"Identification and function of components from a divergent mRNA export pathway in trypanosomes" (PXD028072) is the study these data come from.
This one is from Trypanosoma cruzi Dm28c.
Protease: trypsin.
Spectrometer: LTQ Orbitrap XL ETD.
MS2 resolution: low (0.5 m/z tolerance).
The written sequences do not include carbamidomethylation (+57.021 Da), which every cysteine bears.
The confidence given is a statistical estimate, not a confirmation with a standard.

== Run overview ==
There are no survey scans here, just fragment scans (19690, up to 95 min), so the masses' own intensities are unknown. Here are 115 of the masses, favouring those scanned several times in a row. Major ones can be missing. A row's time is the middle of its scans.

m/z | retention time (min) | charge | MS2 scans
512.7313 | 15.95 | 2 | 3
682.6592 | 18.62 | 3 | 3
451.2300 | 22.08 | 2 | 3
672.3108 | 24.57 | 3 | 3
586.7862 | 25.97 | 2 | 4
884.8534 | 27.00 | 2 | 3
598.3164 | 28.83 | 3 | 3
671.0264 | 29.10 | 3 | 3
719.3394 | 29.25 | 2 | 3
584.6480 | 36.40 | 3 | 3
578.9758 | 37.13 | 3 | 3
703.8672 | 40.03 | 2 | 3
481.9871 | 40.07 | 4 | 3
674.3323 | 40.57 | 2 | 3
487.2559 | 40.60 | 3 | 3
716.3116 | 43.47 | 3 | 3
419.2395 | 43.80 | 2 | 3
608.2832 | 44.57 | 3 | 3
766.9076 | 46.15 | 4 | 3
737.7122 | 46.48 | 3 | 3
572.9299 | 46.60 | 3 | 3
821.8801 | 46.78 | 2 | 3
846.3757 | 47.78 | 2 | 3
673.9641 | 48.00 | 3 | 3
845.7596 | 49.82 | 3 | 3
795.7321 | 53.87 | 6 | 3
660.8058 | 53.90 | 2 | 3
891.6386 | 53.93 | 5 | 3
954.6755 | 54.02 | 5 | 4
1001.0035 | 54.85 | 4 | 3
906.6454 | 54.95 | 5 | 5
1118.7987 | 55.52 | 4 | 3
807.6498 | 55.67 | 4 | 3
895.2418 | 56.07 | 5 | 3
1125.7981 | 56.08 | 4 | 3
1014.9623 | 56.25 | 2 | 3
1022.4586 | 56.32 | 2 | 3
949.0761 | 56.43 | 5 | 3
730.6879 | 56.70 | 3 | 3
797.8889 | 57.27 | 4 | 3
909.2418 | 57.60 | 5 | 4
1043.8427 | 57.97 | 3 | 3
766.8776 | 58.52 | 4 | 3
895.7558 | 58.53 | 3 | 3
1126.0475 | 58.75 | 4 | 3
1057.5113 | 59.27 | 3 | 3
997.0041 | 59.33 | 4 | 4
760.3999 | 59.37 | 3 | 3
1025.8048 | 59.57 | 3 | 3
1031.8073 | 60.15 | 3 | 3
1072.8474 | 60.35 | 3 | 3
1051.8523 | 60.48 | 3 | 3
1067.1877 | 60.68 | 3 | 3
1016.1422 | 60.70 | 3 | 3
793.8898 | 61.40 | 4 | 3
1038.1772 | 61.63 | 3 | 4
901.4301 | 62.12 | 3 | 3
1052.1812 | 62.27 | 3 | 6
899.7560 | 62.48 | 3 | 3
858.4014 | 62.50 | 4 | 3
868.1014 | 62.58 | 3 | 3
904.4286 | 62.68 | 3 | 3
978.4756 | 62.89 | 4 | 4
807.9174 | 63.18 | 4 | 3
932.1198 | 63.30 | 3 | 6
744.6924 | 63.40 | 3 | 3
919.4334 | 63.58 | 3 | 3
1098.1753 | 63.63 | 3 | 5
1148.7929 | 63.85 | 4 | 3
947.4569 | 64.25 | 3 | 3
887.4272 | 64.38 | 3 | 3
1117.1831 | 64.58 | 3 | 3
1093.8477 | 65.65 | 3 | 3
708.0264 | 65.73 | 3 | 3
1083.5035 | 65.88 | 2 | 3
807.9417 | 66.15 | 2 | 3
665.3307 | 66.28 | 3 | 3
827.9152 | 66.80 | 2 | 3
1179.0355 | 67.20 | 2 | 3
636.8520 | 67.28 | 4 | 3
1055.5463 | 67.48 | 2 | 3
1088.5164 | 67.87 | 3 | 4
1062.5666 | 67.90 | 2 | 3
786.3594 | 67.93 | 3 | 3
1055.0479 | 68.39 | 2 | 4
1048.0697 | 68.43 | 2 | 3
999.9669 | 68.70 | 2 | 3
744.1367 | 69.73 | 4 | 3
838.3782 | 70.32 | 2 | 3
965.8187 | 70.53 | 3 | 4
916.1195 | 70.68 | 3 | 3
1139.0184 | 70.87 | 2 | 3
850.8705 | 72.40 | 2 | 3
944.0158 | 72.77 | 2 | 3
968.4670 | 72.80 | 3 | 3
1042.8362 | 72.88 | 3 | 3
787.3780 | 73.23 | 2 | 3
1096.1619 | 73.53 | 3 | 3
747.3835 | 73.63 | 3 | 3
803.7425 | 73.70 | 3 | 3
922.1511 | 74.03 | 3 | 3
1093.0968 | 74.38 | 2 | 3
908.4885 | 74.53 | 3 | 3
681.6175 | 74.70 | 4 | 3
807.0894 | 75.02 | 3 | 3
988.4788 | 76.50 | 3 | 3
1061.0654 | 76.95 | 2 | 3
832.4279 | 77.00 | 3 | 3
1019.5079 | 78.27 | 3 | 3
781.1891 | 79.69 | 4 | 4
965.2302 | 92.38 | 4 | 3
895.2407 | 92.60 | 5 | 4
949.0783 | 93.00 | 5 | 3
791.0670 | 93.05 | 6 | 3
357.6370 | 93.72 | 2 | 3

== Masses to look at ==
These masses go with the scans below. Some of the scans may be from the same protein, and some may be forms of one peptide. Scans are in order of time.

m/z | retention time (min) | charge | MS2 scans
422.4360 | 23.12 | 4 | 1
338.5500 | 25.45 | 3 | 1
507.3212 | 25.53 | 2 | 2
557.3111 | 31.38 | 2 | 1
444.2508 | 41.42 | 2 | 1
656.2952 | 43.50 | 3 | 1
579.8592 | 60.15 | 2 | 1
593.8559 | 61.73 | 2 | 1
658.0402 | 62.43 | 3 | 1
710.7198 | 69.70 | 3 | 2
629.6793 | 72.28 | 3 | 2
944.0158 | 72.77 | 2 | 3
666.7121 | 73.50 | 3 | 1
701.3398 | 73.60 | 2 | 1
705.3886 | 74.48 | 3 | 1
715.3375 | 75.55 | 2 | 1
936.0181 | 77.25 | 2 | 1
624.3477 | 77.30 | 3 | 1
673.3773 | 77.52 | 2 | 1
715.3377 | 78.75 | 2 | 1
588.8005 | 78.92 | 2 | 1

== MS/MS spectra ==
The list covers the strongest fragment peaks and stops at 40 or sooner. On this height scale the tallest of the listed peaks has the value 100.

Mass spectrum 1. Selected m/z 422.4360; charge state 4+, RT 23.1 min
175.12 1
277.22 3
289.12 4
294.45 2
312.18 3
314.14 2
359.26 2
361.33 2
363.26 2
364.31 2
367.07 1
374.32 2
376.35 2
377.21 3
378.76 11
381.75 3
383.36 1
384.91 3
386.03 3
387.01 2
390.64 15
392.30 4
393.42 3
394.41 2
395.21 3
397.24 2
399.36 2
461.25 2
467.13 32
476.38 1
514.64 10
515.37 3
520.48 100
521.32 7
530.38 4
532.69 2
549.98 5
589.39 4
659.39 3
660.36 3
Annotation: no ion series assigned
Putative IDs: unidentified

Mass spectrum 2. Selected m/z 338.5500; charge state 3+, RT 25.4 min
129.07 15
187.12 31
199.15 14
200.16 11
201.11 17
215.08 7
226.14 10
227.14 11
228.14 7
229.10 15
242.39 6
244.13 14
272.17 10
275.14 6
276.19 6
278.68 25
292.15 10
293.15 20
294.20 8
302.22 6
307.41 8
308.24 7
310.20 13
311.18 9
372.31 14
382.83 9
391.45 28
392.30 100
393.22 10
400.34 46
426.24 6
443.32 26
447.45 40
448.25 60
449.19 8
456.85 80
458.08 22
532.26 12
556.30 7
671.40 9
Annotation: 129.07: y1-H2O, 187.12: a2, 215.08: b2, 226.14: y2-H2O, 227.14: y2-NH3, 244.13: y2, 278.68: y5++, 372.31: y3, 400.34: y7++, 443.32: y4, 456.85: y8++, 556.30: y5, 671.40: y6
Putative IDs:
1. TLKDLAKPK	very strong, 99%
Source protein: Gim5A protein (TCDM_00118, V5BTC6)

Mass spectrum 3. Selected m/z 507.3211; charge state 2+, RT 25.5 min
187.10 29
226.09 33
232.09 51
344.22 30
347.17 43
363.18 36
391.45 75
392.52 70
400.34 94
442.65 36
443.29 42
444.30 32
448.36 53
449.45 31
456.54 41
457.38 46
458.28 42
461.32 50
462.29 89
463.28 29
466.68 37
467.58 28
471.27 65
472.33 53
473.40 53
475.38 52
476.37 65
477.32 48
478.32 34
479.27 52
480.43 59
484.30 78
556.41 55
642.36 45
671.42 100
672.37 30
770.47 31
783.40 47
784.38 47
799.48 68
The same neutral mass as scan 2, in a different charge state and at about the same time. Recurring here: scan 2's y4, y5, y6 and y7++.
Annotation: 187.10: a2, 400.34: y7++, 443.29: y4, 556.41: y5, 642.36: b6, 671.42: y6, 672.37: y6 13C, 770.47: b7, 799.48: y7
Putative IDs:
1. TLKDLAKPK	very strong, 99%
Source protein: Gim5A protein (TCDM_00118, V5BTC6)

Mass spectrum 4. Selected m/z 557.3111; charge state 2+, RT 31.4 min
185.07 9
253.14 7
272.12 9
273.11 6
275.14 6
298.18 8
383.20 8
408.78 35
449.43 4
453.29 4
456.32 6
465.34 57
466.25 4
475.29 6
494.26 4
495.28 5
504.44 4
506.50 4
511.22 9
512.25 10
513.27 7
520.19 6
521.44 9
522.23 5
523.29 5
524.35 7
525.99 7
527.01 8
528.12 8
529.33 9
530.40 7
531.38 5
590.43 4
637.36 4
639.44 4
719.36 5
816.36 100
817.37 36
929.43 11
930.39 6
Annotation: 185.07: b2, 275.14: y2, 298.18: b3, 408.78: y7++, 465.34: y8++, 475.29: y4, 524.35: b5, 719.36: y6, 816.36: y7, 817.37: y7 13C, 929.43: y8, 930.39: y8 13C
Putative IDs:
1. ALLPEDAEKK	very strong, 99%
Source protein: Gim5A protein (TCDM_00118, V5BTC6)

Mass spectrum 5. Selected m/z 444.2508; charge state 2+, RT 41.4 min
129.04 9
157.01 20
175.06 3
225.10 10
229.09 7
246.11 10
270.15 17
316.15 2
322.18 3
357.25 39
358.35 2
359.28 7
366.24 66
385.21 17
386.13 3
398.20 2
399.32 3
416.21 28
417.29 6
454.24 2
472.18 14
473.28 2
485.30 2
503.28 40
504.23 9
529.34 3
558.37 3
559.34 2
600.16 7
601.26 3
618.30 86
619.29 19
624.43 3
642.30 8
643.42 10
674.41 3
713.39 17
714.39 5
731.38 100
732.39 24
Annotation: 129.04: a2, 157.01: b2, 175.06: y1, 229.09: y2-NH3, 246.11: y2, 270.15: b3, 359.28: y3, 366.24: y7++, 385.21: b4, 386.13: b4 13C, 398.20: y4-H2O, 416.21: y4, 417.29: y4 13C, 454.24: b5-H2O, 472.18: b5, 473.28: b5 13C, 485.30: y5-H2O, 503.28: y5, 504.23: y5 13C, 529.34: b6, 618.30: y6, 619.29: y6 13C, 624.43: b7-H2O, 642.30: b7, 713.39: b8, 731.38: y7, 732.39: y7 13C
Putative IDs:
1. GVLDSGLAR	very strong, 99%
Source protein: Gim5A protein (TCDM_00118, V5BTC6)

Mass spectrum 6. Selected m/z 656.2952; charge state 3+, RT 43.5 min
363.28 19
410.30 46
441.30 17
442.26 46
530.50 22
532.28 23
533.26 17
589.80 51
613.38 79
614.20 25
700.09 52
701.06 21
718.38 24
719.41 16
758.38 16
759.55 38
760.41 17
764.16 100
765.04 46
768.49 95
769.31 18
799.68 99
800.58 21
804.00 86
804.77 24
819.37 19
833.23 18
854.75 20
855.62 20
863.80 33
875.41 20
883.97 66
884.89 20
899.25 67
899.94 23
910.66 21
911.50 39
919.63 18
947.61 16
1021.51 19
Annotation: 410.30: y6++, 532.28: y4, 589.80: y14+++, 613.38: y15+++, 700.09: y11++, 718.38: y5, 768.49: y12++, 804.00: y13++, 819.37: y6, 833.23: b7, 883.97: y14++, 910.66: y15-H2O++ or b15++, 919.63: y15++, 1021.51: y8
Putative IDs:
1. [Acetyl]-SACAHTYLSDTWNRDK	very strong, 99%
Source protein: Gim5A protein (TCDM_00118, V5BTC6)

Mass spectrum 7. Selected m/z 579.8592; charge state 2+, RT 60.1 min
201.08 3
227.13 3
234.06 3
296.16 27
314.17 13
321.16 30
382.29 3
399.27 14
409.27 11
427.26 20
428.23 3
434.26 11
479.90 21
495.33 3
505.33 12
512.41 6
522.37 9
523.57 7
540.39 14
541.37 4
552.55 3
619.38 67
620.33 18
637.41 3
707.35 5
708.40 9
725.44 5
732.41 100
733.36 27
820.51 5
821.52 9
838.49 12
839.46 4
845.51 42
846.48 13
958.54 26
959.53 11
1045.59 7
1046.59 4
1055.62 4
Annotation: 201.08: b2, 234.06: y2, 296.16: b3-H2O, 314.17: b3, 321.16: y3, 399.27: a4, 409.27: b4-H2O, 427.26: b4, 428.23: b4 13C, 434.26: y4, 479.90: y9++, 505.33: y5, 512.41: a5, 522.37: b5-H2O, 540.39: b5, 541.37: b5 13C, 619.38: y6, 620.33: y6 13C, 637.41: b6-NH3, 707.35: b7-H2O, 708.40: b7-NH3, 725.44: b7, 732.41: y7, 733.36: y7 13C, 820.51: b8-H2O, 821.52: b8-NH3, 838.49: b8, 839.46: b8 13C, 845.51: y8, 846.48: y8 13C, 958.54: y9, 959.53: y9 13C, 1045.59: y10, 1046.59: y10 13C
Putative IDs:
1. LSLLLNALSSK	very strong, 99%
Source protein: Gim5A protein (TCDM_00118, V5BTC6)

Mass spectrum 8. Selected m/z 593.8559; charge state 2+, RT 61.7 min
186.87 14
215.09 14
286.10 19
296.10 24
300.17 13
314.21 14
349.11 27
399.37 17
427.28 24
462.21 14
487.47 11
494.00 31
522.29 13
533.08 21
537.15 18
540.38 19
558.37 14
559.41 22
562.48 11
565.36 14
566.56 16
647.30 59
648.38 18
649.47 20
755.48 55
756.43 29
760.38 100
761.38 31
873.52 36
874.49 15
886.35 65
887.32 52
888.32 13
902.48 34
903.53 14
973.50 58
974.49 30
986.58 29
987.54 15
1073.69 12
Annotation: 286.10: a3, 296.10: b3-H2O, 314.21: b3, 349.11: y3, 399.37: a4, 427.28: b4, 462.21: y4, 494.00: y9++, 522.29: b5-H2O, 540.38: b5, 647.30: y6, 648.38: y6 13C, 760.38: y7, 761.38: y7 13C, 873.52: y8, 874.49: y8 13C, 986.58: y9, 987.54: y9 13C, 1073.69: y10
Putative IDs:
1. LSLLLNALS[Formyl]SK	weak, 45%
2. LSLLLNALSS[Formyl]K	weak, 45%
Positional isomers that this scan does not fully resolve.
Source protein: Gim5A protein (TCDM_00118, V5BTC6)

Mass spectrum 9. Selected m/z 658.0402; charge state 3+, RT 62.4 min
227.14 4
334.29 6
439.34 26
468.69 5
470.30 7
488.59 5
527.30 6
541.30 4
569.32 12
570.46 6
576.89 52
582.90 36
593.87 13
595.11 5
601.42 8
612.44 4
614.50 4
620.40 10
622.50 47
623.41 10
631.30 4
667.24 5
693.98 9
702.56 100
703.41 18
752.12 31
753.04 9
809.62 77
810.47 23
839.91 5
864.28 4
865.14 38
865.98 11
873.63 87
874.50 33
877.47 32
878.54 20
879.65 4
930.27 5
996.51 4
Annotation: 227.14: b2, 334.29: y5++, 439.34: y7++, 468.69: y12+++, 470.30: b4, 541.30: a5, 569.32: b5, 582.90: y15+++, 593.87: y10++, 620.40: y16+++, 622.50: y11++, 667.24: y5, 702.56: y12++, 752.12: y13++, 809.62: y14++, 873.63: y15++, 877.47: y7, 878.54: y7 13C, 930.27: y16++, 996.51: b9
Putative IDs:
1. LLQDVCGPLVPLHELIR	very strong, 99%
Source protein: Gim5A protein (TCDM_00118, V5BTC6)

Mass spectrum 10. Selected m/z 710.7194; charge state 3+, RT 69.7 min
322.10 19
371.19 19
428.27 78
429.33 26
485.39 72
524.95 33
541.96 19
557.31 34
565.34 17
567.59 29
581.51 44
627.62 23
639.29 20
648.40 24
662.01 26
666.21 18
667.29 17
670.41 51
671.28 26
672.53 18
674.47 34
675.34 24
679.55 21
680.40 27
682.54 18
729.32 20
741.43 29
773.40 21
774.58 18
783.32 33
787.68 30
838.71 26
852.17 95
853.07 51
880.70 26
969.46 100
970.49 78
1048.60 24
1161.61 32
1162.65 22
Annotation: 371.19: y3, 428.27: y4, 429.33: y4 13C, 485.39: y9++, 524.95: b9++, 541.96: y10++, 557.31: y5, 581.51: b10++, 670.41: y6, 671.28: y6 13C, 672.53: y18+++, 674.47: b6, 679.55: y12++, 729.32: y13++, 741.43: y7, 773.40: b7, 787.68: b14++, 852.17: b15++, 880.70: b16++, 969.46: y9, 970.49: y9 13C, 1048.60: b9, 1161.61: b10, 1162.65: b10 13C
Putative IDs:
1. DKVM[Oxidation]AIVQFLPMALEGPVR	very strong, 99%
Source protein: Gim5A protein (TCDM_00118, V5BTC6)

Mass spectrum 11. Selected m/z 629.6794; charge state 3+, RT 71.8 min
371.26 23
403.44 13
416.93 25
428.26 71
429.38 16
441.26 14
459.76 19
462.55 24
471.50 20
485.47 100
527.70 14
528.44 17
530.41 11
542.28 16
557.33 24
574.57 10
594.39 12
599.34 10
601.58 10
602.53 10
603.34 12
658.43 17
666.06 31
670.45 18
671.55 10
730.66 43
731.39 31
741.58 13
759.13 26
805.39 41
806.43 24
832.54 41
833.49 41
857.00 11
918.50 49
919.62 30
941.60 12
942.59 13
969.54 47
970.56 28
Compared with scan 10, the neutral mass is about 243.12 Da lighter. The peaks in common include that scan's y3, y4, y5, y6, y7, y9, y9++ and y10++. Shifted by that mass, divided by the ion's charge: that scan's b7 to 530.41 (b5 here), b9 to 805.39 (b7 here), b10 to 918.50 (b8 here), b10++ to 459.76 (b8++ here), b14++ to 666.06 (b12++ here).
Annotation: 371.26: y3, 428.26: y4, 429.38: y4 13C, 459.76: b8++, 485.47: y9++, 530.41: b5, 542.28: y10++, 557.33: y5, 658.43: b6, 666.06: b12++, 670.45: y6, 671.55: y6 13C, 730.66: b13++, 741.58: y7, 759.13: b14++, 805.39: b7, 806.43: b7 13C, 857.00: b16++, 918.50: b8, 919.62: b8 13C, 969.54: y9, 970.56: y9 13C
Putative IDs:
1. VM[Oxidation]AIVQFLPMALEGPVR	very strong, 99%
Source protein: Gim5A protein (TCDM_00118, V5BTC6)

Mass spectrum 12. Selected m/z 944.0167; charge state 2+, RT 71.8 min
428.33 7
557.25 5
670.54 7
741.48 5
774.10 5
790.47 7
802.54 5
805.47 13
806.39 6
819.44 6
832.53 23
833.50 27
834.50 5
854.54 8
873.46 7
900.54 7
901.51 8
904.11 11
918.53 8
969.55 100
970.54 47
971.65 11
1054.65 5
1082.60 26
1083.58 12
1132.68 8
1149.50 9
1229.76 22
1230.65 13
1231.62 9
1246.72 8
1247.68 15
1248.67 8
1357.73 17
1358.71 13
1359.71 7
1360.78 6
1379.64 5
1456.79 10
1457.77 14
The same neutral mass as scan 11, at another charge and at about the same time. Recurring here: that scan's b7, b8, y4, y5, y7 and y9.
Annotation: 428.33: y4, 557.25: y5, 741.48: y7, 805.47: b7, 806.39: b7 13C, 854.54: y8-H2O, 900.54: b8-H2O, 901.51: b8-NH3, 918.53: b8, 969.55: y9, 970.54: y9 13C, 1082.60: y10, 1083.58: y10 13C, 1229.76: y11, 1230.65: y11 13C, 1357.73: y12, 1358.71: y12 13C, 1456.79: y13
Putative IDs:
1. VM[Oxidation]AIVQFLPMALEGPVR	very strong, 99%
Source protein: Gim5A protein (TCDM_00118, V5BTC6)

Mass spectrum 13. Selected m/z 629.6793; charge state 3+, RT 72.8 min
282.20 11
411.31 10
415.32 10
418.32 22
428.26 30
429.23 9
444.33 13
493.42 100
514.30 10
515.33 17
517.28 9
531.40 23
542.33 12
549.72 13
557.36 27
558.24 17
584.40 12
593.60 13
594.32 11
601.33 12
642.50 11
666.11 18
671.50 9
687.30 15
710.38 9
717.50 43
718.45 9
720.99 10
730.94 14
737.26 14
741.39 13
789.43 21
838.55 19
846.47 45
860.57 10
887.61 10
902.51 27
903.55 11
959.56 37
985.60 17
The same precursor as scan 11. A modification may sit on another residue here, which would move the fragments between the two sites. The peaks in common include that scan's b12++, y4, y5 and y7.
Annotation: 415.32: b4, 428.26: y4, 429.23: y4 13C, 493.42: y9++, 514.30: b5, 549.72: y10++, 557.36: y5, 642.50: b6, 666.11: b12++, 687.30: y12++, 741.39: y7, 789.43: b7, 902.51: b8, 903.55: b8 13C, 985.60: y9
Putative IDs:
1. VMAIVQFLPM[Oxidation]ALEGPVR	very strong, 99%
Source protein: Gim5A protein (TCDM_00118, V5BTC6)

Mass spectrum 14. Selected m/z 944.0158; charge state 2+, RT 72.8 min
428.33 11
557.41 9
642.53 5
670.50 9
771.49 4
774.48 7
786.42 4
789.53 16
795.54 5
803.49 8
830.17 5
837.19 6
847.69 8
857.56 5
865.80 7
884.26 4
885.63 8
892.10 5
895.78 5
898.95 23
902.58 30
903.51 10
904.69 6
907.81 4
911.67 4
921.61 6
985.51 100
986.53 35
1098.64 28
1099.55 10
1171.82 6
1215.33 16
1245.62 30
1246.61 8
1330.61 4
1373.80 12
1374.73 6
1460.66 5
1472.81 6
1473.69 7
Same neutral mass as scan 11, in a different charge state. A modification may sit on another residue here, which would move the fragments between the two sites. The peaks in common include that scan's y4, y5 and y6.
Annotation: 428.33: y4, 557.41: y5, 642.53: b6, 670.50: y6, 771.49: b7-H2O, 789.53: b7, 885.63: b8-NH3 or y16-H2O++, 902.58: b8, 903.51: b8 13C, 985.51: y9, 986.53: y9 13C, 1098.64: y10, 1099.55: y10 13C, 1245.62: y11, 1246.61: y11 13C, 1373.80: y12, 1374.73: y12 13C, 1472.81: y13
Putative IDs:
1. VMAIVQFLPM[Oxidation]ALEGPVR	very strong, 99%
Source protein: Gim5A protein (TCDM_00118, V5BTC6)

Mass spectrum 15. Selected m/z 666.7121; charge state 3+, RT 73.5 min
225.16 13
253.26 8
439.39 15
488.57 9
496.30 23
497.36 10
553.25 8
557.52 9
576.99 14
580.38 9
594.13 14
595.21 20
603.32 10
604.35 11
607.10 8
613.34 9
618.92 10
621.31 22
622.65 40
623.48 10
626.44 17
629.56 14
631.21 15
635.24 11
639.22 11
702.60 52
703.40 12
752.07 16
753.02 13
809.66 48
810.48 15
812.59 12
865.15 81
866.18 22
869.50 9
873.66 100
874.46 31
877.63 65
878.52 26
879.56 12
Against scan 9, this peptide measures about 26.02 Da heavier. The peaks in common include that scan's y7, y7++, y10++, y11++, y12++, y13++, y14++ and y15++. Moved by the same mass: that scan's b2 to 253.26, b4 to 496.30, b5 to 595.21.
Annotation: 225.16: a2, 253.26: b2, 439.39: y7++, 496.30: b4, 497.36: b4 13C, 594.13: y10++, 595.21: b5, 622.65: y11++, 702.60: y12++, 752.07: y13++, 809.66: y14++, 812.59: b7, 873.66: y15++, 877.63: y7, 878.52: y7 13C
Putative IDs:
1. [Delta:H(2)C(2)]-LLQDVCGPLVPLHELIR	moderate, 80%
Source protein: Gim5A protein (TCDM_00118, V5BTC6), if the peptide is right

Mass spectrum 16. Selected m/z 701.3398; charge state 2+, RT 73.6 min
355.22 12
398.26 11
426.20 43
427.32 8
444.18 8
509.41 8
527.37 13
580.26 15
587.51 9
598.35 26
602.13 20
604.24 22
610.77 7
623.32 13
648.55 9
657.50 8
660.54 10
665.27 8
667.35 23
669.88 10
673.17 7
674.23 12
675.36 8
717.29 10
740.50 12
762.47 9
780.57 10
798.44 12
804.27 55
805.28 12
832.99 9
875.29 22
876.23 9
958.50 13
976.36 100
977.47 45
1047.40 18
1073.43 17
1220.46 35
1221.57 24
Annotation: 355.22: b4, 398.26: a5, 426.20: b5, 427.32: b5 13C, 444.18: y3, 509.41: b6-H2O, 527.37: b6, 580.26: b7-H2O, 598.35: b7, 604.24: y4, 667.35: b8-H2O, 717.29: y5, 798.44: b9, 804.27: y6, 805.28: y6 13C, 875.29: y7, 876.23: y7 13C, 958.50: b10, 976.36: y8, 977.47: y8 13C, 1047.40: y9, 1073.43: b11, 1220.46: b12, 1221.57: b12 13C
Putative IDs:
1. GLLAATASLCDFY	very strong, 99%
Source protein: Gim5A protein (TCDM_00118, V5BTC6)

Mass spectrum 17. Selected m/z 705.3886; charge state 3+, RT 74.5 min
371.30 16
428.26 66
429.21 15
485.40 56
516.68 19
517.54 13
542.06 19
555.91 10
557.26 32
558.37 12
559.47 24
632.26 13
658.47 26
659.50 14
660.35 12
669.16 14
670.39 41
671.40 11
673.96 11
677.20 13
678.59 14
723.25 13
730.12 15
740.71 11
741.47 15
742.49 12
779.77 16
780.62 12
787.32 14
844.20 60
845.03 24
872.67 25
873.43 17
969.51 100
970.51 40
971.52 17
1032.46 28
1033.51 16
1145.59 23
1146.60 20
Relative to scan 10, this peptide measures about 15.99 Da lighter. Shared peaks include scan 10's y3, y4, y5, y6, y7, y9, y9++ and y10++. Shifted by that mass, divided by the ion's charge: that scan's b6 to 658.47, b9 to 1032.46, b9++ to 516.68, b10 to 1145.59, b14++ to 779.77.
Annotation: 371.30: y3, 428.26: y4, 429.21: y4 13C, 485.40: y9++, 516.68: b9++, 542.06: y10++, 557.26: y5, 558.37: y5 13C, 658.47: b6, 659.50: b6 13C, 670.39: y6, 671.40: y6 13C, 741.47: y7, 779.77: b14++, 844.20: b15++, 872.67: b16++, 969.51: y9, 1032.46: b9, 1033.51: b9 13C, 1145.59: b10, 1146.60: b10 13C
Putative IDs:
1. DKVMAIVQFLPMALEGPVR	very strong, 99%
Source protein: Gim5A protein (TCDM_00118, V5BTC6)

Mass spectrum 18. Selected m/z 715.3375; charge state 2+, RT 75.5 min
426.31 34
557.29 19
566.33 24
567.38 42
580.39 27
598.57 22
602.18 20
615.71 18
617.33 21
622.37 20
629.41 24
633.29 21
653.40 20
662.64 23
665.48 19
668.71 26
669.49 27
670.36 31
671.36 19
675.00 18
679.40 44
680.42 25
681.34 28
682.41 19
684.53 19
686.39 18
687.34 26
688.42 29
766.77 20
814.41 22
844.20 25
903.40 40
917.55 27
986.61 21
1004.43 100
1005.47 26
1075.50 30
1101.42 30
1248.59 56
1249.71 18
Relative to scan 16, the neutral mass is about 28.00 Da heavier. Recurring here: scan 16's b5. Moved by the same mass: that scan's b10 to 986.61, b11 to 1101.42, b12 to 1248.59, y7 to 903.40, y8 to 1004.43.
Annotation: 426.31: b5, 580.39: b7-H2O, 903.40: y7, 986.61: b10, 1004.43: y8, 1005.47: y8 13C, 1075.50: y9, 1101.42: b11, 1248.59: b12, 1249.71: b12 13C
Putative IDs:
1. GLLAATAS[Formyl]LCDFY	strong, 85%
Source protein: Gim5A protein (TCDM_00118, V5BTC6)

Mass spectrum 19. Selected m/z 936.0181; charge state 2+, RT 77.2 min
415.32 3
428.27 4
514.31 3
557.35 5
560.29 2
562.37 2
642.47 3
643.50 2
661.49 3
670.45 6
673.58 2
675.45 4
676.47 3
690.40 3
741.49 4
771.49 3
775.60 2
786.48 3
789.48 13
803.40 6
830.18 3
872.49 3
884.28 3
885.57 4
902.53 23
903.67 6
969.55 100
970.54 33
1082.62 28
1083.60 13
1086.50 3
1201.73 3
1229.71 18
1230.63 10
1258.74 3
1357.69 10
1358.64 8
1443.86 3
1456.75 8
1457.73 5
Relative to scan 13, the neutral mass is about 15.99 Da lighter. The peaks in common include scan 13's b4, b5, b6, b7, b8, y4, y5 and y7. Moved by the same mass: that scan's y9 to 969.55.
Annotation: 415.32: b4, 428.27: y4, 514.31: b5, 557.35: y5, 642.47: b6, 670.45: y6, 741.49: y7, 771.49: b7-H2O, 789.48: b7, 872.49: y8, 885.57: b8-NH3, 902.53: b8, 903.67: b8 13C, 969.55: y9, 970.54: y9 13C, 1082.62: y10, 1083.60: y10 13C, 1201.73: b11, 1229.71: y11, 1230.63: y11 13C, 1357.69: y12, 1358.64: y12 13C, 1443.86: b13, 1456.75: y13, 1457.73: y13 13C
Putative IDs:
1. VMAIVQFLPMALEGPVR	very strong, 99%
Source protein: Gim5A protein (TCDM_00118, V5BTC6)

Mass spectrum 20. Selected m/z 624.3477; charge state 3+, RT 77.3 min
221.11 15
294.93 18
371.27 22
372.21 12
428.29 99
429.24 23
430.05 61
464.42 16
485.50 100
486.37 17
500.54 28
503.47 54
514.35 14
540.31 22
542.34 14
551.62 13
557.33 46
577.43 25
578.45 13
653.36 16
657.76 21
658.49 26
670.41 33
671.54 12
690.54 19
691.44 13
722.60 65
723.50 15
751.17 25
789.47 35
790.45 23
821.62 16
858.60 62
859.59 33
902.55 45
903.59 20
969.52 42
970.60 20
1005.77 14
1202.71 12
The same neutral mass as scan 19, in a different charge state and at about the same time. Shared peaks include that scan's b5, b7, b8, y4, y5, y6 and y9.
Annotation: 371.27: y3, 428.29: y4, 429.24: y4 13C, 485.50: y9++, 500.54: b9++, 514.35: b5, 540.31: y5-NH3, 557.33: y5, 653.36: y6-NH3, 657.76: b12++, 670.41: y6, 671.54: y6 13C, 722.60: b13++, 751.17: b14++, 789.47: b7, 902.55: b8, 903.59: b8 13C, 969.52: y9, 970.60: y9 13C
Putative IDs:
1. VMAIVQFLPMALEGPVR	strong, 90%
Source protein: Gim5A protein (TCDM_00118, V5BTC6)

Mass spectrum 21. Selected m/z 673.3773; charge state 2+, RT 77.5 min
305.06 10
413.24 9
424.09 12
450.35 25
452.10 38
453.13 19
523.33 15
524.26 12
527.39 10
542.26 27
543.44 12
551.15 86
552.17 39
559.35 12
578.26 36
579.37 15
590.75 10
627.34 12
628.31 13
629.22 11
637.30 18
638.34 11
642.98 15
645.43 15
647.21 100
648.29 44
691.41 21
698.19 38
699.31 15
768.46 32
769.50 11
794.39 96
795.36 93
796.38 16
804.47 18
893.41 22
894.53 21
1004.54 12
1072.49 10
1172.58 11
Annotation: 413.24: b4, 450.35: y3, 542.26: b5, 543.44: b5 13C, 559.35: y9++, 578.26: y4, 579.37: y4 13C, 627.34: a6, 637.30: b6-H2O, 691.41: y5, 768.46: b7, 769.50: b7 13C, 804.47: y6, 1004.54: y8
Putative IDs:
1. DIIAELLQFQR	very strong, 99%
Source protein: Uncharacterized protein (TCDM_07456, V5DAI7)

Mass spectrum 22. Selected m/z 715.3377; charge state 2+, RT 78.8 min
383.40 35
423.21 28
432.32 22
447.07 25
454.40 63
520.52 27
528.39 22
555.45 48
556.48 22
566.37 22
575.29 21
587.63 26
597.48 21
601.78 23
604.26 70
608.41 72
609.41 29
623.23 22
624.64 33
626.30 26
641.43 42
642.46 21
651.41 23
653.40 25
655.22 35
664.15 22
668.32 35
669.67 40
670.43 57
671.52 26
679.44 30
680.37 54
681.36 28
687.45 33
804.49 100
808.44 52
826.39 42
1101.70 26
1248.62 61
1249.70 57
Against scan 16, this peptide measures about 28.00 Da heavier. Recurring here: scan 16's y4 and y6. Moved by the same mass: scan 16's b4 to 383.40, b5 to 454.40, b6 to 555.45, b7 to 626.30, b9 to 826.39.
Annotation: 383.40: b4, 454.40: b5, 555.45: b6, 556.48: b6 13C, 604.26: y4, 608.41: b7-H2O, 609.41: b7-H2O 13C, 626.30: b7, 804.49: y6, 826.39: b9, 1101.70: b11, 1248.62: b12, 1249.70: b12 13C
Putative IDs:
1. [Formyl]-GLLAATASLCDFY	strong, 90%
Source protein: Gim5A protein (TCDM_00118, V5BTC6)

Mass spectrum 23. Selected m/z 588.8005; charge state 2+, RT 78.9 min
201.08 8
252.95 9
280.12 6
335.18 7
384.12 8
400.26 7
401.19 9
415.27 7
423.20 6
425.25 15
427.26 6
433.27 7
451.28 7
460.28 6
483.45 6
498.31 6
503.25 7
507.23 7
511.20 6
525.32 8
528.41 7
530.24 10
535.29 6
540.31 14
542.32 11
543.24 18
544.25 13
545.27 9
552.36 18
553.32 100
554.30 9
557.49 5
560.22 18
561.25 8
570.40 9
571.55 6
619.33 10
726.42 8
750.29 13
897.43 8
Annotation: 280.12: y2, 423.20: a4, 427.26: y3, 433.27: b4-H2O, 451.28: b4, 540.31: y4, 619.33: b6-H2O, 726.42: y6, 750.29: b7, 897.43: b8
Putative IDs:
1. [Gln->pyro-Glu]-QPIESVIFNF	strong, 90%
Source protein: Uncharacterized protein (Tc00.1047053509627.40, Q4CY99)

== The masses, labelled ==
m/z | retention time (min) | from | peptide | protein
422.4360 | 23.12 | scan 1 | unknown | -
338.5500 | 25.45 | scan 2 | TLKDLAKPK | Gim5A protein (V5BTC6)
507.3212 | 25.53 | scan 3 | TLKDLAKPK | Gim5A protein (V5BTC6)
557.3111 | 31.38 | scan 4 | ALLPEDAEKK | Gim5A protein (V5BTC6)
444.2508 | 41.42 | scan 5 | GVLDSGLAR | Gim5A protein (V5BTC6)
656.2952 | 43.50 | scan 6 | [Acetyl]-SACAHTYLSDTWNRDK | Gim5A protein (V5BTC6)
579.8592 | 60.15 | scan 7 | LSLLLNALSSK | Gim5A protein (V5BTC6)
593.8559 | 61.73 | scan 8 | LSLLLNALS[Formyl]SK (site uncertain) | Gim5A protein (V5BTC6)
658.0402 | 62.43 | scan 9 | LLQDVCGPLVPLHELIR | Gim5A protein (V5BTC6)
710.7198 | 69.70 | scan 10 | DKVM[Oxidation]AIVQFLPMALEGPVR | Gim5A protein (V5BTC6)
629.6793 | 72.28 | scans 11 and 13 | VM[Oxidation]AIVQFLPMALEGPVR | Gim5A protein (V5BTC6)
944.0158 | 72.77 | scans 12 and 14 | VM[Oxidation]AIVQFLPMALEGPVR | Gim5A protein (V5BTC6)
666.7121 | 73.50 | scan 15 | [Delta:H(2)C(2)]-LLQDVCGPLVPLHELIR (uncertain) | Gim5A protein (V5BTC6), if the peptide is right
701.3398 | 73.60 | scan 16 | GLLAATASLCDFY | Gim5A protein (V5BTC6)
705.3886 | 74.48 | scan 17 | DKVMAIVQFLPMALEGPVR | Gim5A protein (V5BTC6)
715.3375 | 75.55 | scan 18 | GLLAATAS[Formyl]LCDFY | Gim5A protein (V5BTC6)
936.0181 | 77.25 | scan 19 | VMAIVQFLPMALEGPVR | Gim5A protein (V5BTC6)
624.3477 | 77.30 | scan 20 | VMAIVQFLPMALEGPVR | Gim5A protein (V5BTC6)
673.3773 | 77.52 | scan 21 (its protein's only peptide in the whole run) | DIIAELLQFQR | Uncharacterized protein (V5DAI7) (rests on one peptide)
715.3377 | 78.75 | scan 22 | [Formyl]-GLLAATASLCDFY | Gim5A protein (V5BTC6)
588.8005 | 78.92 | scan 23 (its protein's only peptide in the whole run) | [Gln->pyro-Glu]-QPIESVIFNF | Uncharacterized protein (Q4CY99) (rests on one peptide)

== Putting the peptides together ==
- Scans 2, 3, 4, 5, 6, 7, 8, 9, 10, 11, 12, 13, 14, 16, 17, 18, 19, 20 and 22: 9 peptides of Gim5A protein (TCDM_00118, V5BTC6). These scans cover residues 2-34, 61-80, 112-120, 155-164, 201-217 and 232-244 of its 244 residues. Scan 15 may belong here too.